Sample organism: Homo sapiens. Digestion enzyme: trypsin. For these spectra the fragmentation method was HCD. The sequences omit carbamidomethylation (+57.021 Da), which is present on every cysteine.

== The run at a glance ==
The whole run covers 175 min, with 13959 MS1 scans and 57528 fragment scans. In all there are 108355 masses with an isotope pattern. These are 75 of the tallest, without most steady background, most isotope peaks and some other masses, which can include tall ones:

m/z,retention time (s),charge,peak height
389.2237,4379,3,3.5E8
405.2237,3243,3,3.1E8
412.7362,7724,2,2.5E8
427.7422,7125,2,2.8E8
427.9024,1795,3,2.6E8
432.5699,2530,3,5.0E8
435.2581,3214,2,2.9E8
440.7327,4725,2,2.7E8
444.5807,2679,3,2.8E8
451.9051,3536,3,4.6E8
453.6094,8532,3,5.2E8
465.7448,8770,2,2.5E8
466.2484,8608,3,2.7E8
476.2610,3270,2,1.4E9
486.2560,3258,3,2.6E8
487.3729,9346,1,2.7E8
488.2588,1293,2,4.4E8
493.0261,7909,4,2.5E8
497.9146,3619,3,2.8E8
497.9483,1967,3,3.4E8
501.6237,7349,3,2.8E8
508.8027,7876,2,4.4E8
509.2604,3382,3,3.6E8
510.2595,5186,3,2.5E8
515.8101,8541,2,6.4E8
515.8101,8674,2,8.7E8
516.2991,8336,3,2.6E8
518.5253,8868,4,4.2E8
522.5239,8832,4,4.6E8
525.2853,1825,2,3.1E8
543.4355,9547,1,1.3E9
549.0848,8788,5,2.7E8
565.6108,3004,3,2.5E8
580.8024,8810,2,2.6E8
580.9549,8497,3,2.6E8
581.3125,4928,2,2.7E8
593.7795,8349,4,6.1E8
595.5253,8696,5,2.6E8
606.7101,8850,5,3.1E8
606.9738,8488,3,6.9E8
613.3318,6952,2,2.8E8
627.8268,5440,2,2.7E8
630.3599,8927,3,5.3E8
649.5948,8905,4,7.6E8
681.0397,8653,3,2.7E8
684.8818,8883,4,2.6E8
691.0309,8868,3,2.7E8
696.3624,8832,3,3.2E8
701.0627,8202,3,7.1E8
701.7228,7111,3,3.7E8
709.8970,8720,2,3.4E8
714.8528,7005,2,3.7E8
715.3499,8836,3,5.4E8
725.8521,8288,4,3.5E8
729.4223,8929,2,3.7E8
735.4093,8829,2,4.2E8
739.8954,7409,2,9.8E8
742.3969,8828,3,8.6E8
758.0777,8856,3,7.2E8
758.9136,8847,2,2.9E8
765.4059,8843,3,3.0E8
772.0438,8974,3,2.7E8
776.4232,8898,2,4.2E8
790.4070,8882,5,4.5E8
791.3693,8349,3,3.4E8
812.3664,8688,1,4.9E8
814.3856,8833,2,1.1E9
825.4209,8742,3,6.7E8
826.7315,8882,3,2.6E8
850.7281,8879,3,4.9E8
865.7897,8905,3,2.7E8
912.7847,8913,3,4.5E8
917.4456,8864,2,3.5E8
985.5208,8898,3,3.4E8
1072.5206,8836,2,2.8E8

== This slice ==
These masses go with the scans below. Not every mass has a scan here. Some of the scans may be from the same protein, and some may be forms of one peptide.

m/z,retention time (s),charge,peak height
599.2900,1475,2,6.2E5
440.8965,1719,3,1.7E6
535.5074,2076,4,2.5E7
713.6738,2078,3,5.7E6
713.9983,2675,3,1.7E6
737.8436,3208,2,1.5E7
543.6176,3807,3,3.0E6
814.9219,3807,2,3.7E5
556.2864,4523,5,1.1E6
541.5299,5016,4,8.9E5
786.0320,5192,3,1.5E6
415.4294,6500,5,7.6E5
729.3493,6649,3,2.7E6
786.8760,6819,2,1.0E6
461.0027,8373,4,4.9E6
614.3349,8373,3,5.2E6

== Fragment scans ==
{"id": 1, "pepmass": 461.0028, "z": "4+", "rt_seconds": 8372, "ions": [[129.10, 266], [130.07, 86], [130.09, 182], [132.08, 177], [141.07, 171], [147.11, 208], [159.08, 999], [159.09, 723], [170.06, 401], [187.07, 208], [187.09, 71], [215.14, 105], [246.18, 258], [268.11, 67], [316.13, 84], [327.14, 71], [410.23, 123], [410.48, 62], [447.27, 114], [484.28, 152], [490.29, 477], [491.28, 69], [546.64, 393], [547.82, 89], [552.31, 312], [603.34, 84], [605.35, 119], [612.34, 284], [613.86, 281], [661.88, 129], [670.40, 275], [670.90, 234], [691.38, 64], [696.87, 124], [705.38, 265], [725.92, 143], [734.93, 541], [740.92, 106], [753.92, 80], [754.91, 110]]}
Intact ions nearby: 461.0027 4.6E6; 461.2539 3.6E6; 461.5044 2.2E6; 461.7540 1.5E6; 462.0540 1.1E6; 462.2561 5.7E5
Fragment annotation:
147.11 → y1
246.18 → y2
613.86 → y10²⁺
670.40 → y11²⁺
447.27 → y11³⁺
734.93 → y12²⁺
490.29 → y12³⁺
552.31 → y13³⁺
187.07 → b2
129.10 → y1-H2O
130.09 → y1-NH3
605.35 → y10-NH3²⁺
725.92 → y12-H2O²⁺
159.08 → a2
316.13 → internal WE
159.09 → imm. W
Rank 1: DAWEIPRESLRLEVK
Confidence: 90%
Alternative assignments: n/a

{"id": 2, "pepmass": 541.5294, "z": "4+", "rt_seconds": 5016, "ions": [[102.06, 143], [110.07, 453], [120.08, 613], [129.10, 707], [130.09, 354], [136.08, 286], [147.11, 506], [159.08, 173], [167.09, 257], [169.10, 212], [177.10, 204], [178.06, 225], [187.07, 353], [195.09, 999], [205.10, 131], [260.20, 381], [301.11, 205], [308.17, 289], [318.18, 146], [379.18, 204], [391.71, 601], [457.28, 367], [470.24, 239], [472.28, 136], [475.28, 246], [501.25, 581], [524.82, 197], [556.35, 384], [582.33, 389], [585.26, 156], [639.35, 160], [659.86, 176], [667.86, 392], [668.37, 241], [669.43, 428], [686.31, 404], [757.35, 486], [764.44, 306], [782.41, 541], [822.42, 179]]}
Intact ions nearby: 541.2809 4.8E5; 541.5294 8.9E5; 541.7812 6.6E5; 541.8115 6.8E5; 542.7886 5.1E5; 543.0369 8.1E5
Fragment annotation:
147.11 → y1
167.09 → y3²⁺
470.24 → y4
585.26 → y5
686.31 → y6
757.35 → y7
379.18 → y7²⁺
195.09 → b2
308.17 → b3
475.28 → b9²⁺
524.82 → b10²⁺
582.33 → b11²⁺
639.35 → b12²⁺
667.86 → b13²⁺
129.10 → y1-H2O
130.09 → y1-NH3
159.08 → internal AD-CO
187.07 → internal AD
110.07 → imm. H
Rank 1: GHLSVVRSLVDNGAATDHADK as its M+1 isotope
Confidence: 99%
Alternative assignments: n/a

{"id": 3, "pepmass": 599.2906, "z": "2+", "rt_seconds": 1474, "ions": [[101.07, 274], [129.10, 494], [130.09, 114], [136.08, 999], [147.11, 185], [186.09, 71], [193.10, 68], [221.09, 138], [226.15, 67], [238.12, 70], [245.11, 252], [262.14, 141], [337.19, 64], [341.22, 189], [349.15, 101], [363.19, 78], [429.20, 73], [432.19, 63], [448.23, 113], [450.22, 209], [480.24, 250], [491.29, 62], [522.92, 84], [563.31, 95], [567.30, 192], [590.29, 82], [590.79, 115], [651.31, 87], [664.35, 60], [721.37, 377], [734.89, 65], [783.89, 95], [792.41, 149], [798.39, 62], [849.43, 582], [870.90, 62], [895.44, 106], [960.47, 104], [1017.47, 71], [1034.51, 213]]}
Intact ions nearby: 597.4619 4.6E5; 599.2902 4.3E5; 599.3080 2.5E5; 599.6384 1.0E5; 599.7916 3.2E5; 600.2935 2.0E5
Fragment annotation:
147.11 → y1
262.14 → y2
363.19 → y3
450.22 → y4
563.31 → y5
664.35 → y6
721.37 → y7
792.41 → y8
849.43 → y9
1034.51 → y11
221.09 → b2
349.15 → b3
129.10 → y1-H2O
130.09 → y1-NH3
245.11 → y2-NH3
960.47 → y10-NH3
480.24 → y10-H2O²⁺
1017.47 → y11-NH3
193.10 → a2
590.29 → p-H2O²⁺
186.09 → internal GQ
101.07 → imm. Q
136.08 → imm. Y
590.79 → p-H2O²⁺ M+1
Rank 1: YGQGAGTLSTDK
Confidence: 99%
Alternative assignments: n/a

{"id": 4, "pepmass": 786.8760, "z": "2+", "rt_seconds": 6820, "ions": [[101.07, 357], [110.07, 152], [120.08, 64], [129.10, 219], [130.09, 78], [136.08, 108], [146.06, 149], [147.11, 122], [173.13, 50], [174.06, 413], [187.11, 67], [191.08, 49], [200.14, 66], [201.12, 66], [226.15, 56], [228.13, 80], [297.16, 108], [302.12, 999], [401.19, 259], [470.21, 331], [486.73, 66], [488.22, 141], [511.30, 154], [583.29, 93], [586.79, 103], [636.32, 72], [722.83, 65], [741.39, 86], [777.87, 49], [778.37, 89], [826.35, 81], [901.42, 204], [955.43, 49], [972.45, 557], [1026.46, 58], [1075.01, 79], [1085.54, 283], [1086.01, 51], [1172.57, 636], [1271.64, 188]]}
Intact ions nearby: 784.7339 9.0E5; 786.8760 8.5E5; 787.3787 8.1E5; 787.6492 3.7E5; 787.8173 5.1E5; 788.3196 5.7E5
Fragment annotation:
147.11 → y1
511.30 → y4
741.39 → y6
901.42 → y7
972.45 → y8
486.73 → y8²⁺
1085.54 → y9
1172.57 → y10
586.79 → y10²⁺
1271.64 → y11
636.32 → y11²⁺
174.06 → b1
302.12 → b2
401.19 → b3
488.22 → b4
129.10 → y1-H2O
130.09 → y1-NH3
955.43 → y8-NH3
470.21 → b4-H2O
583.29 → b5-H2O
146.06 → a1
777.87 → p-H2O²⁺
173.13 → internal SI-CO
187.11 → internal VS
200.14 → internal QV-CO
201.12 → internal SI
228.13 → internal QV
101.07 → imm. Q
110.07 → imm. H
778.37 → p-H2O²⁺ M+1
Rank 1: (+42.01)-MQVSIACTEHNLK
Confidence: 99%
Alternative assignments: n/a

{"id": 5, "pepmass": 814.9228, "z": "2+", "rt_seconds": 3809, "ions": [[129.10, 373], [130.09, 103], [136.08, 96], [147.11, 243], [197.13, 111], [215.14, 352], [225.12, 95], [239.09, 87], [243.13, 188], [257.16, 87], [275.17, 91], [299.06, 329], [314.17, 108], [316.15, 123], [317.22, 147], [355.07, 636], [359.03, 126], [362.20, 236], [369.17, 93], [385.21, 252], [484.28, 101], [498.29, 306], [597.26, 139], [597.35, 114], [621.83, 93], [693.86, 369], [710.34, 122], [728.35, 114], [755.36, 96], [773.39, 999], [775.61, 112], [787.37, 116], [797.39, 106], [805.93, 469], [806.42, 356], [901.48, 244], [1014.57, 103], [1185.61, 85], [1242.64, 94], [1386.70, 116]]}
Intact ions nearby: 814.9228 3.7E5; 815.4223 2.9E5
Fragment annotation:
147.11 → y1
275.17 → y2
362.20 → y3
773.39 → y6
901.48 → y7
1014.57 → y8
1185.61 → y10
1242.64 → y11
621.83 → y11²⁺
1386.70 → y13
693.86 → y13²⁺
243.13 → b2
728.35 → b8
129.10 → y1-H2O
130.09 → y1-NH3
257.16 → y2-H2O
225.12 → b2-H2O
369.17 → b4-H2O
597.26 → b7-H2O
710.34 → b8-H2O
215.14 → a2
805.93 → p-H2O²⁺
806.42 → p-NH3²⁺
Rank 1: ELGSGGNIKPWQSQK
Confidence: 99%
Alternative assignments: n/a

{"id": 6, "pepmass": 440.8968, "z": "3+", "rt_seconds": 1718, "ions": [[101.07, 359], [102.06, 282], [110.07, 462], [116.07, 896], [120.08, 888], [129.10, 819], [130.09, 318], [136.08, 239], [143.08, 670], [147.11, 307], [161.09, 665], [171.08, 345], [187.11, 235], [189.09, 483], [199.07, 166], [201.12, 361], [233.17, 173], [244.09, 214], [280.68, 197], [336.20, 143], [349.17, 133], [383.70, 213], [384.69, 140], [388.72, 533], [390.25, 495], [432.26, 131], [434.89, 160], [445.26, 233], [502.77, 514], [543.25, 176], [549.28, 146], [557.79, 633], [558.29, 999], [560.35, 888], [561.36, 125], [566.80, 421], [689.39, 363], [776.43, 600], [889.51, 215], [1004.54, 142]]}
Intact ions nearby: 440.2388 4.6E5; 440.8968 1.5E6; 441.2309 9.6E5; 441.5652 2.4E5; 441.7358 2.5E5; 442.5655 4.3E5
Fragment annotation:
147.11 → y1
390.25 → y3
560.35 → y5
280.68 → y5²⁺
689.39 → y6
776.43 → y7
388.72 → y7²⁺
889.51 → y8
445.26 → y8²⁺
1004.54 → y9
502.77 → y9²⁺
566.80 → y10²⁺
189.09 → b2
129.10 → y1-H2O
130.09 → y1-NH3
336.20 → y6-H2O²⁺
557.79 → y10-H2O²⁺
558.29 → y10-NH3²⁺
171.08 → b2-H2O
161.09 → a2
434.89 → p-H2O³⁺
201.12 → internal LS
244.09 → internal QD
101.07 → imm. Q
102.06 → imm. E
Rank 1: STQDLSEGISRK
Confidence: 99%
Alternative assignments: n/a

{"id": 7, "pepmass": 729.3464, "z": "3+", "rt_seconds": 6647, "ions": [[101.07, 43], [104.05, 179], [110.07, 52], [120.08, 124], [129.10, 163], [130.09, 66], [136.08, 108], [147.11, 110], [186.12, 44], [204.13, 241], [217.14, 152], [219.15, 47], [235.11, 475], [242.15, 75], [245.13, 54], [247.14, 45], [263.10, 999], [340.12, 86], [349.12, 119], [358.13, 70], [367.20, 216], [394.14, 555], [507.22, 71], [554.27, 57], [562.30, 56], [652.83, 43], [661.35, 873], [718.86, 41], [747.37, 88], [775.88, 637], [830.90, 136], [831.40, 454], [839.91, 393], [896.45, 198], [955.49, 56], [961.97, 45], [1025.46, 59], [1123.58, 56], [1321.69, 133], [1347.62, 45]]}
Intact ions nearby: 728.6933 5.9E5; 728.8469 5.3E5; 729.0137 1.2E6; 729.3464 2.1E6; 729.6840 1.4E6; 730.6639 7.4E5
Fragment annotation: nothing assigned
Rank 1: unassigned

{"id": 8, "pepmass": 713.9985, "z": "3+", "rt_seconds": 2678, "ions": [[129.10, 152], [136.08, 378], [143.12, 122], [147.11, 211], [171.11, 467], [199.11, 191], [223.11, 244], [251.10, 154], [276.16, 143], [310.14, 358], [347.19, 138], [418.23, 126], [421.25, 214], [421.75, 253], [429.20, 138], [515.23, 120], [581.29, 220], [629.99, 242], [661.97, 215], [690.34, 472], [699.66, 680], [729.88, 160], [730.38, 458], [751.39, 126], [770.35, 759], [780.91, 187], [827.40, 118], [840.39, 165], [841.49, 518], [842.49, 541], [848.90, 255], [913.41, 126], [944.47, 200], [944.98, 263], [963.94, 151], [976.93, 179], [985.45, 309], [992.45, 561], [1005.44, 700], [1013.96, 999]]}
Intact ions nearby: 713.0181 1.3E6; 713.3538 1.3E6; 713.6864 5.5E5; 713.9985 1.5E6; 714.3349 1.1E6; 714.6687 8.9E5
Fragment annotation:
147.11 → y1
276.16 → y2
347.19 → y3
418.23 → y4
581.29 → y5
751.39 → y7
690.34 → y12²⁺
770.35 → y13²⁺
848.90 → y14²⁺
985.45 → y17²⁺
1013.96 → y18²⁺
171.11 → b2
129.10 → y1-H2O
840.39 → y14-NH3²⁺
976.93 → y17-NH3²⁺
1005.44 → y18-NH3²⁺
143.12 → a2
136.08 → imm. Y
Rank 1: IGGSER(+0.98)CPRCSQAVYAAEK
Confidence: 90%
Alternative assignments: n/a

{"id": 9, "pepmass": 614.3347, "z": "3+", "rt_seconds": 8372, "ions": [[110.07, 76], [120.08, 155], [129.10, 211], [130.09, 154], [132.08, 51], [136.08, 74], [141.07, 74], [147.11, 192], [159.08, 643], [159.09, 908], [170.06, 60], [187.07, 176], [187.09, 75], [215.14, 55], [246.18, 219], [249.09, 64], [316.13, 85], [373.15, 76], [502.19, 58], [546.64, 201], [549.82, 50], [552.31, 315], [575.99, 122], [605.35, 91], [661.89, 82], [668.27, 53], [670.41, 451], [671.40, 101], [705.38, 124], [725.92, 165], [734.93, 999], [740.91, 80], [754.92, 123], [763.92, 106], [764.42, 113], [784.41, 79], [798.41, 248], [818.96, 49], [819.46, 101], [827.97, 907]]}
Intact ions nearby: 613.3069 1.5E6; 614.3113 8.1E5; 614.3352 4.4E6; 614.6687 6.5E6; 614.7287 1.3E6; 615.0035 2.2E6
Same neutral mass as scan 1, in a different charge state and at about the same time. Shared peaks include that scan's b2, y1, y2, y11²⁺, y12²⁺ and y13³⁺.
Fragment annotation:
147.11 → y1
246.18 → y2
670.41 → y11²⁺
734.93 → y12²⁺
827.97 → y13²⁺
552.31 → y13³⁺
575.99 → y14³⁺
187.07 → b2
373.15 → b3
502.19 → b4
798.41 → b13²⁺
129.10 → y1-H2O
130.09 → y1-NH3
605.35 → y10-NH3²⁺
661.89 → y11-NH3²⁺
725.92 → y12-H2O²⁺
818.96 → y13-H2O²⁺
819.46 → y13-NH3²⁺
159.08 → a2
316.13 → internal WE
159.09 → imm. W
Rank 1: DAWEIPRESLRLEVK
Confidence: 90%
Alternative assignments: n/a

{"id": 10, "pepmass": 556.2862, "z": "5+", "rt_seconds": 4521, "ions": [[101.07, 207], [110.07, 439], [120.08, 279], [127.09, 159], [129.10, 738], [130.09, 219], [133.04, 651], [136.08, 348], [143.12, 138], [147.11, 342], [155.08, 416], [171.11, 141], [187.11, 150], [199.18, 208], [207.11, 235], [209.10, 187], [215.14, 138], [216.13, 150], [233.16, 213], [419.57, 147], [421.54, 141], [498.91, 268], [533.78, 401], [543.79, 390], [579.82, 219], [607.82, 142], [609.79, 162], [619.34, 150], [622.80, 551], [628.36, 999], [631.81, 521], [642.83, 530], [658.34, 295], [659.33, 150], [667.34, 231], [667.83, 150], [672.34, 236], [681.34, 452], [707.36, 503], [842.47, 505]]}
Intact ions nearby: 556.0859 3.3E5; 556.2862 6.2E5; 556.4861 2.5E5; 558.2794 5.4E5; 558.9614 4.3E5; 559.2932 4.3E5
Fragment annotation:
147.11 → y1
842.47 → y8
579.82 → y11²⁺
628.36 → y12²⁺
209.10 → b2
631.81 → b11²⁺
421.54 → b11³⁺
681.34 → b12²⁺
129.10 → y1-H2O
130.09 → y1-NH3
619.34 → y12-H2O²⁺
622.80 → b11-H2O²⁺
672.34 → b12-H2O²⁺
101.07 → imm. Q
110.07 → imm. H
133.04 → imm. C(cam)
Rank 1: HADGLCHRLTTVCPTSKPQTQGLAK as its M+1 isotope
Confidence: 90%
Alternative assignments: n/a

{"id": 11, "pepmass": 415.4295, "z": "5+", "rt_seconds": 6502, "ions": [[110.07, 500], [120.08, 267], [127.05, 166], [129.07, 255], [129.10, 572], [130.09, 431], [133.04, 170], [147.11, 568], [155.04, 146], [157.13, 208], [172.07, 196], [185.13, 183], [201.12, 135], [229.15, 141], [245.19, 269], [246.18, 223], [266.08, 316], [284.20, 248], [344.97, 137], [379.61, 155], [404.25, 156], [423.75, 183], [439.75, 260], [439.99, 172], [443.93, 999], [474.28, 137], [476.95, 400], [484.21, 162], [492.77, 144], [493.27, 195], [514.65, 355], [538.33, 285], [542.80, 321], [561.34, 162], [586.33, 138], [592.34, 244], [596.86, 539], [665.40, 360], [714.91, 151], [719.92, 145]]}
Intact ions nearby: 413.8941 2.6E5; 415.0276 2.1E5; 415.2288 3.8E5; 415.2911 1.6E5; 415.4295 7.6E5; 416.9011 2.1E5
Fragment annotation:
147.11 → y1
246.18 → y2
561.34 → y10²⁺
596.86 → y11²⁺
665.40 → y12²⁺
443.93 → y12³⁺
476.95 → y13³⁺
514.65 → y14³⁺
538.33 → y15³⁺
172.07 → b2
129.10 → y1-H2O
130.09 → y1-NH3
229.15 → y2-NH3
155.04 → b2-NH3
157.13 → internal AL-CO
185.13 → internal AL
284.20 → internal ALV
110.07 → imm. H
133.04 → imm. C(cam)
Rank 1: NGQCALVHAALRGHLEVVK as its M+1 isotope
Confidence: 99%
Alternative assignments: n/a

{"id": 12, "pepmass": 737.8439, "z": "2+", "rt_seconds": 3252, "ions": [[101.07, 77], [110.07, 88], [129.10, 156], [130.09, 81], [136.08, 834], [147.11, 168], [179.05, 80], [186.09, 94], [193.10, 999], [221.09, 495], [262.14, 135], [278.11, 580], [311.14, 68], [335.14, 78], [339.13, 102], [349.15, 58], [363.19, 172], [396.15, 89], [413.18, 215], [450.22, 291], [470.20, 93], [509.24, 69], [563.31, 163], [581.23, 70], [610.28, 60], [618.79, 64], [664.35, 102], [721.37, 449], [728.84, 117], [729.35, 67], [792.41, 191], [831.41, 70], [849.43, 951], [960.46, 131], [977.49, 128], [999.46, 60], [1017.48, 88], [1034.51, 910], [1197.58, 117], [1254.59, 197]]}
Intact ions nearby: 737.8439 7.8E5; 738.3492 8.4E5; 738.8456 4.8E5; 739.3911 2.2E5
Against scan 3, the neutral mass is about 277.11 Da heavier. Shared peaks include scan 3's y3, y4, y5, y6, y7, y8, y9 and y11.
Fragment annotation:
147.11 → y1
262.14 → y2
363.19 → y3
450.22 → y4
563.31 → y5
664.35 → y6
721.37 → y7
792.41 → y8
849.43 → y9
977.49 → y10
1034.51 → y11
1197.58 → y12
1254.59 → y13
221.09 → b2
278.11 → b3
129.10 → y1-H2O
130.09 → y1-NH3
831.41 → y9-H2O
960.46 → y10-NH3
1017.48 → y11-NH3
509.24 → y11-NH3²⁺
618.79 → y13-H2O²⁺
193.10 → a2
728.84 → p-H2O²⁺
186.09 → internal GQ
349.15 → internal YGQ
101.07 → imm. Q
136.08 → imm. Y
Rank 1: GYGYGQGAGTLSTDK
Confidence: 99%
Alternative assignments: n/a

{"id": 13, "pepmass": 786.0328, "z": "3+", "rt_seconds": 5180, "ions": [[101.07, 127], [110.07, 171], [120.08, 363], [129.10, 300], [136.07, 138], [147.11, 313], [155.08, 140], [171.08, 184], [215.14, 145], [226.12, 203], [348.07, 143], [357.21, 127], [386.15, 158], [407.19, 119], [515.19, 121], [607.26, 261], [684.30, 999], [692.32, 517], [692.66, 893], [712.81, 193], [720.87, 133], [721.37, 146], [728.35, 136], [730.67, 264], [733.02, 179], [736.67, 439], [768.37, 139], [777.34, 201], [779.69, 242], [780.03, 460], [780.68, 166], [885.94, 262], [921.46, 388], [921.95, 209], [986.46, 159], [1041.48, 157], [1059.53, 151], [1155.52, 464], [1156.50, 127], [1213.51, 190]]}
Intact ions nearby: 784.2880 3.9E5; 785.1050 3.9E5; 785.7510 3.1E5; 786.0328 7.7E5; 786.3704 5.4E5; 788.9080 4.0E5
Fragment annotation:
147.11 → y1
885.94 → y17²⁺
921.46 → y18²⁺
386.15 → b3
515.19 → b4
129.10 → y1-H2O
780.03 → p-H2O³⁺
101.07 → imm. Q
Rank 1: CPQEAGASDQPEPTRGAWASLK
Confidence: 60%
Alternative assignments: n/a

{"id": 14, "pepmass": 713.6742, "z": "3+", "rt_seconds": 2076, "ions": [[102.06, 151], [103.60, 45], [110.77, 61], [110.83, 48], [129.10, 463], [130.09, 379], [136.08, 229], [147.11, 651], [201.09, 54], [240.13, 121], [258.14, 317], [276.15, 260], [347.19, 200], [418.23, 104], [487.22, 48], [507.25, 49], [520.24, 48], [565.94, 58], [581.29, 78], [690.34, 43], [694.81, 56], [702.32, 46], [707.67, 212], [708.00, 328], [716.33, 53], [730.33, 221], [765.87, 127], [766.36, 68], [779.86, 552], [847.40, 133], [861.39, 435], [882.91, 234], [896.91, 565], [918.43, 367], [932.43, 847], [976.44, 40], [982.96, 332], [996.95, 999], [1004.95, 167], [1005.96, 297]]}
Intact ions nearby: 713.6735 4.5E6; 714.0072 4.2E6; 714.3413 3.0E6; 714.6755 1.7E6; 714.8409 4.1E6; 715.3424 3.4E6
Relative to scan 8, the neutral mass is about 0.97 Da lighter. Shared peaks include scan 8's y1, y2, y3, y4, y5 and y12²⁺.
Fragment annotation:
147.11 → y1
276.15 → y2
347.19 → y3
418.23 → y4
581.29 → y5
690.34 → y12²⁺
507.25 → b9²⁺
694.81 → b12²⁺
730.33 → b13²⁺
779.86 → b14²⁺
861.39 → b15²⁺
896.91 → b16²⁺
932.43 → b17²⁺
996.95 → b18²⁺
129.10 → y1-H2O
130.09 → y1-NH3
258.14 → y2-H2O
976.44 → y17-NH3²⁺
1004.95 → y18-NH3²⁺
707.67 → p-H2O³⁺
708.00 → p-NH3³⁺
201.09 → internal AE
102.06 → imm. E
136.08 → imm. Y
Rank 1: IGGSERCPRCSQAVYAAEK
Confidence: 99%
Alternative assignments: n/a

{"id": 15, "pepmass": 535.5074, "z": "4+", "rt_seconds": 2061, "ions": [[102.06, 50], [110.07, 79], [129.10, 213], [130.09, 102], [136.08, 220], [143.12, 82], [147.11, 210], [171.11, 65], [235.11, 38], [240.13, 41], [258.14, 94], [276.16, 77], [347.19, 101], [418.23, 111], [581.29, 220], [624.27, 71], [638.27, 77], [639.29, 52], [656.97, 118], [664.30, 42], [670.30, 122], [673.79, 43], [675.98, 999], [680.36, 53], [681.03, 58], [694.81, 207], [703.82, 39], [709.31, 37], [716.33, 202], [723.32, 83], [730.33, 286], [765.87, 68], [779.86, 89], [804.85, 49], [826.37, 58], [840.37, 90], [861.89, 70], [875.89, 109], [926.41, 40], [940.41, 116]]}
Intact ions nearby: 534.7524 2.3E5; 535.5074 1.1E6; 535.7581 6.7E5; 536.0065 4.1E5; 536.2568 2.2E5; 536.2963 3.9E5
Same neutral mass as scan 14, in a different charge state and at about the same time. Recurring here: scan 14's b12²⁺, b13²⁺, b14²⁺, y1, y2, y3, y4 and y5.
Fragment annotation:
147.11 → y1
276.16 → y2
347.19 → y3
418.23 → y4
581.29 → y5
680.36 → y6
656.97 → y17³⁺
675.98 → y18³⁺
171.11 → b2
694.81 → b12²⁺
730.33 → b13²⁺
779.86 → b14²⁺
129.10 → y1-H2O
130.09 → y1-NH3
258.14 → y2-H2O
840.37 → b8-NH3
143.12 → a2
235.11 → internal YA
102.06 → imm. E
136.08 → imm. Y
Rank 1: IGGSERCPRCSQAVYAAEK
Confidence: 99%
Alternative assignments: n/a

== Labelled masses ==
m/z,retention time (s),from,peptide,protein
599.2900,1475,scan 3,YGQGAGTLSTDK,CSRP1
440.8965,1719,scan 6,STQDLSEGISRK,AKAP5
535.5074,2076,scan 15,IGGSERCPRCSQAVYAAEK,CSRP1
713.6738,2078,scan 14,IGGSERCPRCSQAVYAAEK,CSRP1
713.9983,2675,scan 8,IGGSER(+0.98)CPRCSQAVYAAEK,CSRP1
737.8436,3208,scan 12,GYGYGQGAGTLSTDK,CSRP1
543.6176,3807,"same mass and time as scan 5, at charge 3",ELGSGGNIKPWQSQK,TANC2
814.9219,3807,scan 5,ELGSGGNIKPWQSQK,TANC2
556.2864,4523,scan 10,HADGLCHRLTTVCPTSKPQTQGLAK as its M+1 isotope,SRC
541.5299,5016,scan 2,GHLSVVRSLVDNGAATDHADK as its M+1 isotope,TANC2
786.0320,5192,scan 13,CPQEAGASDQPEPTRGAWASLK (uncertain),"AKAP5, if the peptide is right"
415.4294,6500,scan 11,NGQCALVHAALRGHLEVVK as its M+1 isotope,TANC2
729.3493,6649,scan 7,no label,-
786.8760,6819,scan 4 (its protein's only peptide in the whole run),(+42.01)-MQVSIACTEHNLK,KCNAB1 (rests on one peptide)
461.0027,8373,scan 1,DAWEIPRESLRLEVK,SRC (or a close relative)
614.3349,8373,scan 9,DAWEIPRESLRLEVK,SRC (or a close relative)

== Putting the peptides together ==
- Scans 1, 9 and 10: 2 peptides of Proto-oncogene tyrosine-protein kinase Src (SRC, P12931). These scans cover residues 236-275 of its 536 residues. 1 of the peptides could also come from a close relative.
- Scans 2, 5 and 11: 3 peptides of Protein TANC2 (TANC2, Q9HCD6). These scans cover residues 204-218, 950-968 and 1144-1164 of its 1990 residues.
- Scans 3, 8, 12, 14 and 15: 3 peptides of Cysteine and glycine-rich protein 1 (CSRP1, P21291). These scans cover residues 70-84 and 113-131 of its 193 residues.